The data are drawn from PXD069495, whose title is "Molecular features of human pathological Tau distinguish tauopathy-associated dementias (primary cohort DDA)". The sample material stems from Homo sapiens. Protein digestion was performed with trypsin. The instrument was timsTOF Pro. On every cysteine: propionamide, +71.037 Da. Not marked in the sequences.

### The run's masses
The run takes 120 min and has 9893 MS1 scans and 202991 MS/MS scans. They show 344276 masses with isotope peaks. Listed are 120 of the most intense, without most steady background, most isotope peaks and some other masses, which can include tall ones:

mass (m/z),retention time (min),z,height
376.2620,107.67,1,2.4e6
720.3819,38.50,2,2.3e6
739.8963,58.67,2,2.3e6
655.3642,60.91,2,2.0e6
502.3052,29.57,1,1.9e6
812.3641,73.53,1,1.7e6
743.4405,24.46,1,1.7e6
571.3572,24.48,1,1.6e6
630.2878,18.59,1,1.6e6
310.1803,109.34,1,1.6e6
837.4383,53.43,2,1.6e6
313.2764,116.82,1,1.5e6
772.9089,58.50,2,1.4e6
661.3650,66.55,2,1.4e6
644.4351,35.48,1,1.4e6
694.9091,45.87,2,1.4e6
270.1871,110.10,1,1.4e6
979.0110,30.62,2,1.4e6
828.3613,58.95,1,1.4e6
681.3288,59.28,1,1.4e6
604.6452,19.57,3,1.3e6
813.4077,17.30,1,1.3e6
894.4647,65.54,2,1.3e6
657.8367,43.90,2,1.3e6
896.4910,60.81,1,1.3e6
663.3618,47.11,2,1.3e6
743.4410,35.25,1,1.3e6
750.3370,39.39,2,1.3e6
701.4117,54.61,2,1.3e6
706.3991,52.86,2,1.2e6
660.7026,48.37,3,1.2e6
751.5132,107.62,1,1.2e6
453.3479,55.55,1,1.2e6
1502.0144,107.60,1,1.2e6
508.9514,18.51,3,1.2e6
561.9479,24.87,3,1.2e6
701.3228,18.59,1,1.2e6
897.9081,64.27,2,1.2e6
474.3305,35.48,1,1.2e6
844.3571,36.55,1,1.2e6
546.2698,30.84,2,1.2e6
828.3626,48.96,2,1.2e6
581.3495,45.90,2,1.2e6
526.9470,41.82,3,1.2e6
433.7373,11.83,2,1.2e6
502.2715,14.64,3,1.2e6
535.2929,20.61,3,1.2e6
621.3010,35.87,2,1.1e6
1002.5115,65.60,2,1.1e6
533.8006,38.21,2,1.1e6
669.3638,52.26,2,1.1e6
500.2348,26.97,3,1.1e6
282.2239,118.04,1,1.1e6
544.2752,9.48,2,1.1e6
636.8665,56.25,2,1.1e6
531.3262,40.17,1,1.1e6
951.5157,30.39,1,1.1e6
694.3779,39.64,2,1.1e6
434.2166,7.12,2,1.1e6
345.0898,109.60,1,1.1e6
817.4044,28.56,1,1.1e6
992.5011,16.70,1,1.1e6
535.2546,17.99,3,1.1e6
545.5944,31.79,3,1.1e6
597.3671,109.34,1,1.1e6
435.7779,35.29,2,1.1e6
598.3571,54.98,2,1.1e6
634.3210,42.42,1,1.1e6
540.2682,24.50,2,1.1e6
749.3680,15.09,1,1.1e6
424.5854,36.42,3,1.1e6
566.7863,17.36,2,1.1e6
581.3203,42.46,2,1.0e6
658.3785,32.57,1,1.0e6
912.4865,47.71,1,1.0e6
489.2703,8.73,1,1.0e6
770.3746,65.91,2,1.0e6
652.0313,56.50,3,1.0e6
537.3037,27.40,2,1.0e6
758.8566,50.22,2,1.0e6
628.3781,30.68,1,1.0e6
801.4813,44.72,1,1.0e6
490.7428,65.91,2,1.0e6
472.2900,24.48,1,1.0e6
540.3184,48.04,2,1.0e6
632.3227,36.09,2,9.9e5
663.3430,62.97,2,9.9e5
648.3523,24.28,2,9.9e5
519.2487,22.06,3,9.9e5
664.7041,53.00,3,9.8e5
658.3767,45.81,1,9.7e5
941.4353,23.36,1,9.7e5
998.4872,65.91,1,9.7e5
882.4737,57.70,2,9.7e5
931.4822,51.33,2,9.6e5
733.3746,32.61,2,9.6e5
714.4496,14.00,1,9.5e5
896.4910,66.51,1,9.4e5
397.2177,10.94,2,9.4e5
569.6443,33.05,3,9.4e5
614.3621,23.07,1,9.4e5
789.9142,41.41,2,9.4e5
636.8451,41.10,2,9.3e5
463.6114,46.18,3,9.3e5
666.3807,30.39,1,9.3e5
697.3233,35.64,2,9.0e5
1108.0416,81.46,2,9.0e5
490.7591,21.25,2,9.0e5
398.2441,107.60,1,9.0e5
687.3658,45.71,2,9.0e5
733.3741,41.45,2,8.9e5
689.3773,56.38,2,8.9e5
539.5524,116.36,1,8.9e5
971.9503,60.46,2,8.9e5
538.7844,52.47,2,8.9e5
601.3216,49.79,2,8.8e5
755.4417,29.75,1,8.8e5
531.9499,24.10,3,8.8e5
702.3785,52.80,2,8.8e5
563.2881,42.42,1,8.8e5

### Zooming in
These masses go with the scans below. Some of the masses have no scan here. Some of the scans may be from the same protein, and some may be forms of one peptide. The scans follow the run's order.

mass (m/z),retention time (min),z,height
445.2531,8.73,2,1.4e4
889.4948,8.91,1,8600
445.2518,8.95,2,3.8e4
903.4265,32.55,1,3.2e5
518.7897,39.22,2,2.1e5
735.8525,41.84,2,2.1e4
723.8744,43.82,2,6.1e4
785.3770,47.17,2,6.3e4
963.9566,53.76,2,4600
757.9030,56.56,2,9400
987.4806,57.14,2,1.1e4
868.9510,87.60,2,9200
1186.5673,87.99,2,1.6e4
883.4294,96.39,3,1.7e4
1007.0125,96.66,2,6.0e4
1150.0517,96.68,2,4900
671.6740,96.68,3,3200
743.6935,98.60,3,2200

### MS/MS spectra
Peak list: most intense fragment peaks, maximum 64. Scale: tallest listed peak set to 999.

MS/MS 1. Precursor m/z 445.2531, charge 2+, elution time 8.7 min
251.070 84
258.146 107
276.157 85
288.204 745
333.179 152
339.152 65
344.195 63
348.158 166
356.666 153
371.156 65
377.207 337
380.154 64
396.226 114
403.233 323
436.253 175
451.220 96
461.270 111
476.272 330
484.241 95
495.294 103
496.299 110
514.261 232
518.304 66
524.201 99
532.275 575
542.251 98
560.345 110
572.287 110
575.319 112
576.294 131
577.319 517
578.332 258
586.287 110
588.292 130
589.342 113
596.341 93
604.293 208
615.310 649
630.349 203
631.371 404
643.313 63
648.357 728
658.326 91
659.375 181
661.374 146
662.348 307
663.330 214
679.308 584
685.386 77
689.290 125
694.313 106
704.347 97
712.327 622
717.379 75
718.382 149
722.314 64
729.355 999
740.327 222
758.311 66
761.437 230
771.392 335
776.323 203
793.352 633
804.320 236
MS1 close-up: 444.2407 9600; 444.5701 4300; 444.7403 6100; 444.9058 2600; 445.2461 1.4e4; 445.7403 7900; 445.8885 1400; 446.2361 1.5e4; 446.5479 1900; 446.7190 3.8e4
Candidate sequences: {"QIATVTEK": 0.99}
From: Proteasome subunit beta type-4 (PSMB4, P28070)
Ions assigned:
y6	648.357
y5	577.319
y3	377.207
y4	476.272
y7	761.437
y6-18	630.349
p-18^2+	436.253
b4-18	396.226
y2-18	258.146
b5-18	495.294
b6-18	596.341
y2	276.157

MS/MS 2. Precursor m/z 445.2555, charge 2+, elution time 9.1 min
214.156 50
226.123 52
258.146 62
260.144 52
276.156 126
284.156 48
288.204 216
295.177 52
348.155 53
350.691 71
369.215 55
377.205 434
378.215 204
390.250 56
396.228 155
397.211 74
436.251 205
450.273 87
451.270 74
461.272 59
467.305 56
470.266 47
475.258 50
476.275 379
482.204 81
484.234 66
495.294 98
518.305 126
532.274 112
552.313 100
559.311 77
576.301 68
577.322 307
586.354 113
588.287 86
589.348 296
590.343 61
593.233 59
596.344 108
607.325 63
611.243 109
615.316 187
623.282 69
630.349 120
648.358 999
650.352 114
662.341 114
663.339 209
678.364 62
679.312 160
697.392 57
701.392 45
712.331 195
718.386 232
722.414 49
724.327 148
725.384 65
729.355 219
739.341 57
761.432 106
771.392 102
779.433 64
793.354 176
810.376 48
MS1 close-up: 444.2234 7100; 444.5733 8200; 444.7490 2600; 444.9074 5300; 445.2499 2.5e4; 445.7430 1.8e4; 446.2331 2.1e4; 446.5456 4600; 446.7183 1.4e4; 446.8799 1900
The same precursor as scan 1 and at about the same time. Recurring here: that scan's y2, y3, y4, y5 and y6.
Candidate sequences: {"QIATVTEK": 0.99}
From: Proteasome subunit beta type-4 (PSMB4, P28070)
Ions assigned:
y6	648.358
y3	377.205
y4	476.275
y5	577.322
p-18^2+	436.251
b4-18	396.228
y2	276.156
y6-18	630.349
b6-18	596.344
b5-18	495.294
y5-18	559.311
b4-17	397.211
b7-18	725.384
y2-18	258.146
b3-18	295.177
a2	214.156

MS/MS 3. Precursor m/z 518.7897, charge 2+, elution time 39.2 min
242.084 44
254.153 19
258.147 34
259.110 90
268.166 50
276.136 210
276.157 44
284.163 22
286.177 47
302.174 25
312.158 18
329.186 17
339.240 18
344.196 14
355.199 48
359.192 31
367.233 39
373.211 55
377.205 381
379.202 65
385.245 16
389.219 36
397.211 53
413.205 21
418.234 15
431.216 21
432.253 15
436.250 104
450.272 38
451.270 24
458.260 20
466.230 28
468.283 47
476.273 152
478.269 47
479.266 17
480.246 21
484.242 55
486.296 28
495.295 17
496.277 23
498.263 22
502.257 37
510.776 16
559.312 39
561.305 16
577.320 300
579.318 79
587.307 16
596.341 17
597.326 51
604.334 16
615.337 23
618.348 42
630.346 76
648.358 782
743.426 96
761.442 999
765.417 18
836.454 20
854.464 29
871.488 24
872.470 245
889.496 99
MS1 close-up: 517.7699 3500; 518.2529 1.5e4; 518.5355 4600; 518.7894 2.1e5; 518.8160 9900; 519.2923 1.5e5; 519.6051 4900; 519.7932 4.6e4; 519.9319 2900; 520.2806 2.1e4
Against scan 2, this peptide measures about 147.07 Da heavier. The peaks in common include scan 2's y2, y3, y4, y5 and y6.
Candidate sequences: {"FQIATVTEK": 0.99}
From: Proteasome subunit beta type-4 (PSMB4, P28070)
Ions assigned:
y7	761.442
y6	648.358
y3	377.205
y5	577.320
y8-17	872.470
b2	276.136
y4	476.273
y8-18^2+	436.250
y8	889.496
y7-18	743.426
b2-17	259.110
y6-18	630.346
int. ATVT	373.211
int. IAT-18	268.166
int. IAT	286.177
y2	276.157
y5-18	559.312
b3	389.219
y2-18	258.147
y3-18	359.192
int. TVT	302.174
y8-18	871.488
int. TVT-18	284.163
int. TVTE	431.216
y4-18	458.260
int. IATV	385.245
b5	561.305
Probably mixed in: EAAFSLAEAK/2 at m/z 518.77, with y4 418.234, y6 618.348, y7 765.417, y8 836.454

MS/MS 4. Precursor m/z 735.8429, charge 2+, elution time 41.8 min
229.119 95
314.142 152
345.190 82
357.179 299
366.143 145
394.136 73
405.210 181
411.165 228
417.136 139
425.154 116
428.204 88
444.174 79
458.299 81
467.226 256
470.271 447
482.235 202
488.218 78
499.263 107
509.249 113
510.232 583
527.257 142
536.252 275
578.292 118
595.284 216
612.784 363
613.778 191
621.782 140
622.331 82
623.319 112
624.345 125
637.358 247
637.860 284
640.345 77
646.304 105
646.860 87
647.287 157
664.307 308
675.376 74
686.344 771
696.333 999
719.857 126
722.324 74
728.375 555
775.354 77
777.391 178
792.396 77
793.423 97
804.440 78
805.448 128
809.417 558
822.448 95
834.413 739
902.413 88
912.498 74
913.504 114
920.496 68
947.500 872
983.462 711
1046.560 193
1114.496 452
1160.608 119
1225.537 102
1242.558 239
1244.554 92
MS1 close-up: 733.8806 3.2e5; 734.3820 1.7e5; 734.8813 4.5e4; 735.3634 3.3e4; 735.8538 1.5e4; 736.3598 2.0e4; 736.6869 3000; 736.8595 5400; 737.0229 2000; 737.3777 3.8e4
Candidate sequences: {"VEQMCITQYER": 0.99}
From: Major prion protein (PRNP, P04156)
Ions assigned:
y5	696.333
y7	983.462
y6	809.417
y8	1114.496
y9-18^2+	612.784
b3	357.179
y3	467.226
y9	1242.558
y4	595.284
y6^2+	405.210
y9^2+	621.782
y9-17	1225.537
b2	229.119
b4	488.218
b6	775.354
y6-17	792.396

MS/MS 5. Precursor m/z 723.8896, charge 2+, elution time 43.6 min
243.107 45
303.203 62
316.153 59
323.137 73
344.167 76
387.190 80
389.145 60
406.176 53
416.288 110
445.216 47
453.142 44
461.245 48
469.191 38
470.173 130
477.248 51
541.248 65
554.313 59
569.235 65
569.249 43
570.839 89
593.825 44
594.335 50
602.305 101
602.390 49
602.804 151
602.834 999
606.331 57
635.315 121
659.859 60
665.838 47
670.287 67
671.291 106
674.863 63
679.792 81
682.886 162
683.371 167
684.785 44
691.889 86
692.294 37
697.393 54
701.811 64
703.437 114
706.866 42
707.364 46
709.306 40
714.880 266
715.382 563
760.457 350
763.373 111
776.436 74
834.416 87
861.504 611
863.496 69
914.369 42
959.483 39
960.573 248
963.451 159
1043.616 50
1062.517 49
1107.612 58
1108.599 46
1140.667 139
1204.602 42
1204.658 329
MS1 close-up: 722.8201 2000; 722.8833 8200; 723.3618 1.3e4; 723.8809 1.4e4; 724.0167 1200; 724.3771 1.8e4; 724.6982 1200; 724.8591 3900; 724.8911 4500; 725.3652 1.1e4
Candidate sequences: {"QNPM[Oxidation]VTGTSVLGVK": 0.98}
From: Proteasome subunit beta type-4 (PSMB4, P28070)
Ions assigned:
y12^2+	602.834
y9	861.504
y8	760.457
y12	1204.658
p-18^2+	714.880
y10	960.573
y12-64	1140.667
b4-17	470.173
y7	703.437
y4	416.288
y12-64^2+	570.839
p-64^2+	691.889
int. PM[Oxidation]V	344.167
b3-17	323.137
b6-17	670.287
b5-17	569.235
y3	303.203
y13^2+	659.859
y11^2+	554.313
y11	1107.612
y11-64	1043.616
y6	602.390
int. PM[Oxidation]VT	445.216
b2	243.107
y12-18^2+	593.825
b4-18	469.191

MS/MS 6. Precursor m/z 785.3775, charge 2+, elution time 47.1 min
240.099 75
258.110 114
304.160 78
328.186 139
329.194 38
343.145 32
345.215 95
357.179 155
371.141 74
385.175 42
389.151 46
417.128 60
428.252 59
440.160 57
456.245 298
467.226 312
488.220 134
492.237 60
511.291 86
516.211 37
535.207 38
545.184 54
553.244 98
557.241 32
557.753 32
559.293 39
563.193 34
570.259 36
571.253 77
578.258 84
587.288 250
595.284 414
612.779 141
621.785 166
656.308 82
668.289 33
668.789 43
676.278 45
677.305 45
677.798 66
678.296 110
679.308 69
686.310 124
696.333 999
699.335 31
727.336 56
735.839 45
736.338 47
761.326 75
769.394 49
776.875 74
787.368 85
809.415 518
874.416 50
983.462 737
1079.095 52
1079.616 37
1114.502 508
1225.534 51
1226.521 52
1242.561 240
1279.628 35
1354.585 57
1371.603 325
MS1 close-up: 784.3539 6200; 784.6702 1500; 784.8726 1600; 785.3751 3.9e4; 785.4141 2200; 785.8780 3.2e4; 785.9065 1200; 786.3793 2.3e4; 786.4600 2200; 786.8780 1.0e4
Relative to scan 4, this peptide measures about 99.07 Da heavier. The peaks in common include scan 4's y3, y4, y5, y6, y7, y8, y9 and y9^2+. Moved by the same mass: that scan's b2 to 328.186 (b3 here), b3 to 456.245 (b4 here), b4 to 587.288 (b5 here), b6 to 874.416 (b7 here).
Candidate sequences: {"VVEQMCITQYER": 0.99}
From: Major prion protein (PRNP, P04156)
Ions assigned:
y5	696.333
y7	983.462
y6	809.415
y8	1114.502
y4	595.284
y10	1371.603
y3	467.226
b4	456.245
b5	587.288
y9	1242.561
y9^2+	621.785
int. VEQ	357.179
y9-18^2+	612.779
b3	328.186
int. VEQM	488.220
y10^2+	686.310
int. EQ	258.110
y4-17	578.258
y2	304.160
b6	761.326
int. EQ-18	240.099
int. EQM-18	371.141
y5-17	679.308
y10-17^2+	677.798
y7^2+	492.237
a4	428.252
y10-17	1354.585
y9-17	1225.534
b7	874.416
y11^2+ M+1	736.338
int. EQM	389.151
y10-18^2+	677.305
y11^2+	735.839
a5	559.293
b5-17	570.259
int. EQMC	563.193
y8^2+	557.753

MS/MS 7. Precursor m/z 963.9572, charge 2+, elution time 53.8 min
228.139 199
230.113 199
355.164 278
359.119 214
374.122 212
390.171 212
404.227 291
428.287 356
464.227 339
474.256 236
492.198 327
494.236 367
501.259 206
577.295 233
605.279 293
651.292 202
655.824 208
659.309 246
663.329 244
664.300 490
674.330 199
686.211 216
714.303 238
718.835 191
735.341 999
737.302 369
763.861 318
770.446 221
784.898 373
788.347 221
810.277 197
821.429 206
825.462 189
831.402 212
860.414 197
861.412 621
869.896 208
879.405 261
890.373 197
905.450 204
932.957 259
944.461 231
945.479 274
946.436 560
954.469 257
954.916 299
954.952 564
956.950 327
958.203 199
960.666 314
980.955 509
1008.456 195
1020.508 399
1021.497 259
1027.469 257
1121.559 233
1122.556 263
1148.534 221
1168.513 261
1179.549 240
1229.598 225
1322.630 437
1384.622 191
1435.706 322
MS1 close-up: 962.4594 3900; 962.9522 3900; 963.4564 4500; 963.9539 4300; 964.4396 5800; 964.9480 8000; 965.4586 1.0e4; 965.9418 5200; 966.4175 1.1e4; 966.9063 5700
Candidate sequences: no confident match

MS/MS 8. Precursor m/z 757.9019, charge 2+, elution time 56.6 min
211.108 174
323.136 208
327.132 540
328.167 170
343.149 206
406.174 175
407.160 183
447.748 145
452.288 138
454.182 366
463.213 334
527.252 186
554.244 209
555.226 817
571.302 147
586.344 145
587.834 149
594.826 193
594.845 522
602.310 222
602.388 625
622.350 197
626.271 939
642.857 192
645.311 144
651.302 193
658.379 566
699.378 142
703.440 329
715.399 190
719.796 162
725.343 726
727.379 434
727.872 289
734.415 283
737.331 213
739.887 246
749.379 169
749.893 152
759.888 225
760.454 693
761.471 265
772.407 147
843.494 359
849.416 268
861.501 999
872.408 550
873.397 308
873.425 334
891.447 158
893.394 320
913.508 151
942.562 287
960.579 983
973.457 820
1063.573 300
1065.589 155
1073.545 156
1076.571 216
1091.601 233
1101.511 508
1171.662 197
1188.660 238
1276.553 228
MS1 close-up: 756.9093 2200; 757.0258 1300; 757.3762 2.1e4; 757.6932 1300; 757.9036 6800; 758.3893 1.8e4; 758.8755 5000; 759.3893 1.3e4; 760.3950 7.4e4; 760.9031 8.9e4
Candidate sequences: {"TQN[Ammonia-loss]PMVTGTSVLGVK": 0.45, "TQ[Ammonia-loss]NPMVTGTSVLGVK": 0.30, "something else": 0.25}
Localization is not certain.
From: Proteasome subunit beta type-4 (PSMB4, P28070), if the peptide is right
Ions assigned under the best match:
y9	861.501
y10	960.579
b5	555.226
y8	760.454
y6	602.388
b3	327.132
y12^2+	594.845
y9-18	843.494
y7	703.440
y10-18	942.562
y12	1188.660
y11	1091.601
b7-18	737.331
int. QN[Ammonia-loss]P	323.136
y12-17	1171.662
b4-17	407.160
b4-18	406.174
p-17^2+	749.379

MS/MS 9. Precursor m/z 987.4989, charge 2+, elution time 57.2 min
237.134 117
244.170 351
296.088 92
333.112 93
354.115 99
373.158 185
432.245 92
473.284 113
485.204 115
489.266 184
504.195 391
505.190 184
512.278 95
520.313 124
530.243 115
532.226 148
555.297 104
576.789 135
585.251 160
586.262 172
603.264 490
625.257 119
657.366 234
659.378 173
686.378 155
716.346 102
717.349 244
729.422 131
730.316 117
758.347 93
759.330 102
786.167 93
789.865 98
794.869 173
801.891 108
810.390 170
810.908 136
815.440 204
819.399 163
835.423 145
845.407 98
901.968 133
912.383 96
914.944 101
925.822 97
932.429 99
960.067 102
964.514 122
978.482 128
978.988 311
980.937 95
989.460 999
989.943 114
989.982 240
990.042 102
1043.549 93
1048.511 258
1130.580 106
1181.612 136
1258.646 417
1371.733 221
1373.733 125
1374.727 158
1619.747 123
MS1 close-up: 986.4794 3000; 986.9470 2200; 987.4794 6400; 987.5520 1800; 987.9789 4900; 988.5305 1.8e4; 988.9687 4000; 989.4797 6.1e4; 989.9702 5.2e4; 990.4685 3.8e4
Candidate sequences: {"ATSDEVLQSDLSAHYIPK": 0.99}
From: Protein phosphatase 1E (PPM1E, Q8WY54)
Ions assigned:
b6	603.264
y11	1258.646
b5	504.195
y2	244.170
p-17^2+	978.988
y5	657.366
y12	1371.733
y7	815.440
b6-18	585.251
y12^2+	686.378
p-18^2+	978.482
y4	520.313
y10	1130.580
b7	716.346
y9	1043.549

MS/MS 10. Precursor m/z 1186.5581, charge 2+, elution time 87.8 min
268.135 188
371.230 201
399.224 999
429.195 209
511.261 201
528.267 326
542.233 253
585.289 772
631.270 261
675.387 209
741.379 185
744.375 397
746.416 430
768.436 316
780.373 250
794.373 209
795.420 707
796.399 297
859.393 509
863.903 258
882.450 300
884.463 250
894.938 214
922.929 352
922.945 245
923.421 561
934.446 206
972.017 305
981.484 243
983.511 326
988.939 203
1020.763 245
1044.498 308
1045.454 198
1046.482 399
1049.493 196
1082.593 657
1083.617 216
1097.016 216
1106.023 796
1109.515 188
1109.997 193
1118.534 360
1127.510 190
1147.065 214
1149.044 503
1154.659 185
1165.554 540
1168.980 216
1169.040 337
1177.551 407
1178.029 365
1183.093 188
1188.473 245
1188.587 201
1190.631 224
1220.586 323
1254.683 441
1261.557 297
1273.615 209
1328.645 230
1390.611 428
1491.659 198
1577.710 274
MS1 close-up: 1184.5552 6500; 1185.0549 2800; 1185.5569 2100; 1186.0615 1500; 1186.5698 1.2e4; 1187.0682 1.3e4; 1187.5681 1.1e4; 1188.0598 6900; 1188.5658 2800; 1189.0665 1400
Candidate sequences: {"GVEIEGPLSTETNWDIAHM[Oxidation]ISG": 0.85, "something else": 0.15}
From: Proteasome subunit beta type-4 (PSMB4, P28070)
Ions assigned:
b4	399.224
b6	585.289
b8	795.420
y8	859.393
b21^2+	1149.044
p-18^2+	1177.551
y7	744.375
p-17^2+	1178.029
y17^2+	922.929
b5	528.267
b10	983.511
b9	882.450
y14	1577.710
y5-18	542.233
y9-64	981.484
b20-17^2+	1097.016
a4	371.230

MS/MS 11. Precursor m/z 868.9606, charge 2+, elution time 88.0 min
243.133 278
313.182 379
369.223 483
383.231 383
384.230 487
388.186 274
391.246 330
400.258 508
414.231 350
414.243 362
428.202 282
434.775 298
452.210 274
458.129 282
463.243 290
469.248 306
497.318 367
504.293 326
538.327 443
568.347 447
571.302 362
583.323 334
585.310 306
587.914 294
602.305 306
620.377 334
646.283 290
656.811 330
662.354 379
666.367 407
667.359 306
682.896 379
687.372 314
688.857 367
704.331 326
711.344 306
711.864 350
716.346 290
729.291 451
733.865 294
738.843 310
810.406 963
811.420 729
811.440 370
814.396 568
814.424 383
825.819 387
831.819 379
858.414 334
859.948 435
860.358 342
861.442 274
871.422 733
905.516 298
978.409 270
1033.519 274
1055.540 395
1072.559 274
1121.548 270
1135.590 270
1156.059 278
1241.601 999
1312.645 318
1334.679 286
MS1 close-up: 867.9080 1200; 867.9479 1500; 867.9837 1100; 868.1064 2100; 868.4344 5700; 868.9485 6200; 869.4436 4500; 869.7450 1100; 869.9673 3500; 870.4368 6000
Candidate sequences: {"GGVVIAADMLGSYGSLAR": 0.35, "something else": 0.65}
From: Proteasome subunit beta type-4 (PSMB4, P28070), if the peptide is right
Ions assigned:
y8	810.406
b7	568.347
p-18^2+	859.948
y6	666.367
b9	814.424
b4	313.182
b6	497.318

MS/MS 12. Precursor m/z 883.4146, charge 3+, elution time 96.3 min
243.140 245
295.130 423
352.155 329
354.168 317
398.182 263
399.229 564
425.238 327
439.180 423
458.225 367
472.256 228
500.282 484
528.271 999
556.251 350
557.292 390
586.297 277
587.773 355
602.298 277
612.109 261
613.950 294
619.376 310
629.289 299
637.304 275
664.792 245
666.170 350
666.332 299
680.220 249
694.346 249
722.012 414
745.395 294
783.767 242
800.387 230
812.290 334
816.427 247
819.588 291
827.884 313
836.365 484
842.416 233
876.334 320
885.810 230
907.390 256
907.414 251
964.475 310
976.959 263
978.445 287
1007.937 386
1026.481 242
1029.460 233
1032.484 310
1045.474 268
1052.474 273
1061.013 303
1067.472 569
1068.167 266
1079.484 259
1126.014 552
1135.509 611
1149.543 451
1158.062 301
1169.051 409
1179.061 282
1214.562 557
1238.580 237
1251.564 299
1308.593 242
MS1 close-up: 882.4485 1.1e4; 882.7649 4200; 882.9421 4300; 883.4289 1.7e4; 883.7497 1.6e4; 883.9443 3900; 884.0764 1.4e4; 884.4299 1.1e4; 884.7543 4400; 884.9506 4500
Compared with scan 10, this peptide measures about 276.12 Da heavier. Recurring here: that scan's b4 and b5. Moved by the same mass: scan 10's y8 to 1135.509 (y10 here).
Candidate sequences: {"GVEIEGPLSTETNWDIAHM[Oxidation]ISGFE": 0.90}
From: Proteasome subunit beta type-4 (PSMB4, P28070)
Ions assigned:
b5	528.271
y10	1135.509
b4	399.229
y7	836.365
y2	295.130
y4	439.180
b22-17^2+	1169.051
y3	352.155
y18^2+	1032.484
y19-17^2+	1052.474
y8	907.390

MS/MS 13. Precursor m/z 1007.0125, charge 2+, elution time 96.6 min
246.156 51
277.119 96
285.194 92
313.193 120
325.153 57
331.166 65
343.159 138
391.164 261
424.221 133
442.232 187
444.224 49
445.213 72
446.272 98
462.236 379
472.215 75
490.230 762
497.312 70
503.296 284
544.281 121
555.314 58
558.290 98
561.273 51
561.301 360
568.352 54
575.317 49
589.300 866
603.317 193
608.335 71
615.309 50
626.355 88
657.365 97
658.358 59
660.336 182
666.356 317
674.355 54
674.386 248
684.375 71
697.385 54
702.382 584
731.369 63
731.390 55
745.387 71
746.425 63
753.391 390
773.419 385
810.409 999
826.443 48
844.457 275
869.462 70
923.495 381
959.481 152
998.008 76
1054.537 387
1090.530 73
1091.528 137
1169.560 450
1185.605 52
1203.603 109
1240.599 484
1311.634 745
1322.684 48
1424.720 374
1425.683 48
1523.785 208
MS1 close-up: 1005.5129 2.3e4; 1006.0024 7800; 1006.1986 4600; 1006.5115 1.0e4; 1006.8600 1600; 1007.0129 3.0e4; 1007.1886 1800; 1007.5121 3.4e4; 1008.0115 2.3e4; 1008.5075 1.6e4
Candidate sequences: {"FEGGVVIAADMLGSYGSLAR": 0.99}
From: Proteasome subunit beta type-4 (PSMB4, P28070)
Ions assigned:
y8	810.409
b6	589.300
b5	490.230
y13	1311.634
b7	702.382
y12	1240.599
y11	1169.560
y7	753.391
y10	1054.537
b8	773.419
y9	923.495
a5	462.236
y14	1424.720
a6	561.301
y6	666.356
y5	503.296
b9	844.457
b4	391.164
a7	674.386
y15	1523.785
b10	959.481
int. EGGV	343.159
b12	1203.603
y4	446.272
b2	277.119
p-18^2+	998.008
b5-18	472.215
b11	1090.530
b7-18	684.375
b12-18	1185.605
y2	246.156
b9-18	826.443

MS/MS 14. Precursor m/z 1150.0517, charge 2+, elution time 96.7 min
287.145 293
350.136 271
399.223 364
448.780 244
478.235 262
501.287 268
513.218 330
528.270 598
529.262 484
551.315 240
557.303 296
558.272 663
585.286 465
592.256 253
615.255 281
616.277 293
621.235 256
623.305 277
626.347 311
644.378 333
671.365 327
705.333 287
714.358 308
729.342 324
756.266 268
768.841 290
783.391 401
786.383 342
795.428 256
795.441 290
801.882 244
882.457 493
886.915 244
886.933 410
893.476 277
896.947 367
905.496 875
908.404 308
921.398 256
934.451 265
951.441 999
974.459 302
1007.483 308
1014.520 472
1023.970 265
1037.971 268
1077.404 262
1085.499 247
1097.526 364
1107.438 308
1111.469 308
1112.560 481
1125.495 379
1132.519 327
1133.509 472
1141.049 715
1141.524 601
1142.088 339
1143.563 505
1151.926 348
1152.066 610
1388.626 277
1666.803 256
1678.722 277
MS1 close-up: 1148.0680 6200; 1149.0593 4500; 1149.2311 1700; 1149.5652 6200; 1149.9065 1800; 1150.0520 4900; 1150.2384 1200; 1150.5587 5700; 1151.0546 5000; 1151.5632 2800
Against scan 10, the neutral mass is about 73.01 Da lighter. Recurring here: scan 10's b4, b5, b6, b8 and b9. Moved by the same mass: scan 10's y7 to 671.365 (y6 here), y8 to 786.383 (y7 here).
Candidate sequences: {"GVEIEGPLSTETNWDIAHMIS": 0.99}
From: Proteasome subunit beta type-4 (PSMB4, P28070)
Ions assigned:
p-18^2+	1141.049
y5	558.272
p-17^2+	1141.524
b5	528.270
b9	882.457
b11	1112.560
b6	585.286
b4	399.223
b20^2+	1097.526
y7	786.383
y6	671.365
y18^2+	1007.483
b8	795.428

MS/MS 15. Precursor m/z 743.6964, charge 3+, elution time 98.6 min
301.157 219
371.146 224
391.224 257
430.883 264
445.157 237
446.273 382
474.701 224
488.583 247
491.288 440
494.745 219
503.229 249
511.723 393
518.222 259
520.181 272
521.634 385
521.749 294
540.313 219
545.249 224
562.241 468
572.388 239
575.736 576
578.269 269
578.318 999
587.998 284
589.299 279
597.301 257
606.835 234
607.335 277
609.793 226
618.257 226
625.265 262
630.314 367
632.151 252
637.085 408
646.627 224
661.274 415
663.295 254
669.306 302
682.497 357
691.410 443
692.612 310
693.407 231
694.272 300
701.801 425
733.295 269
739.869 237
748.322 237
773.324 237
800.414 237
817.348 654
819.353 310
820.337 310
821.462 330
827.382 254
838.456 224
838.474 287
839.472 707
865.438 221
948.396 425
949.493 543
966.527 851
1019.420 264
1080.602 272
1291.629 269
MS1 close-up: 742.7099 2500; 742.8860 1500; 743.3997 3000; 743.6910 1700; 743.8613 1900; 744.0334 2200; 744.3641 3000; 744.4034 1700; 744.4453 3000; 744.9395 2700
Candidate sequences: {"AMQDATAQMAMLQFISSGLSK": 0.99}
From: Aconitate hydratase, mitochondrial (ACO2, Q99798)
Ions assigned:
y6	578.318
y9	966.527
b8	817.348
y9-17	949.493
y7	691.410
y5	491.288
b9	948.396
y8	838.474
b10	1019.420
b6	618.257
y10^2+	540.313

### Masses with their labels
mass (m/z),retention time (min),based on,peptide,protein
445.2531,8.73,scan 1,QIATVTEK,PSMB4
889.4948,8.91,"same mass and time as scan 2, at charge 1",QIATVTEK,PSMB4
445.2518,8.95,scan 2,QIATVTEK,PSMB4
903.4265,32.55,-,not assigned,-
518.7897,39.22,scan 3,FQIATVTEK,PSMB4
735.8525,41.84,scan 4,VEQMCITQYER,PRNP
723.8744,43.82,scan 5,QNPM[Oxidation]VTGTSVLGVK,PSMB4
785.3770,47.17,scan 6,VVEQMCITQYER,PRNP
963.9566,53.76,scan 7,not assigned,-
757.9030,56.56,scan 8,TQN[Ammonia-loss]PMVTGTSVLGVK (only a guess),"PSMB4, if the peptide is right"
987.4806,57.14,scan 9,ATSDEVLQSDLSAHYIPK,PPM1E
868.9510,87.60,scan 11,GGVVIAADMLGSYGSLAR (only a guess),"PSMB4, if the peptide is right"
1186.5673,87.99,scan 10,GVEIEGPLSTETNWDIAHM[Oxidation]ISG,PSMB4
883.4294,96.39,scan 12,GVEIEGPLSTETNWDIAHM[Oxidation]ISGFE,PSMB4
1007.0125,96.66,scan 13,FEGGVVIAADMLGSYGSLAR,PSMB4
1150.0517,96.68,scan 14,GVEIEGPLSTETNWDIAHMIS,PSMB4
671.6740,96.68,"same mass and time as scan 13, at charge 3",FEGGVVIAADMLGSYGSLAR,PSMB4
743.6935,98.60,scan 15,AMQDATAQMAMLQFISSGLSK,ACO2

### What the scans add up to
- Scans 1, 2, 3, 5, 10, 12, 13 and 14: 7 peptides of Proteasome subunit beta type-4 (PSMB4, P28070). These scans cover residues 47-80 and 232-264 of its 264 residues. Scans 8 and 11 may belong here too.
- Scans 4 and 6: 2 peptides of Major prion protein (PRNP, P04156). These scans cover residues 209-220 of its 253 residues.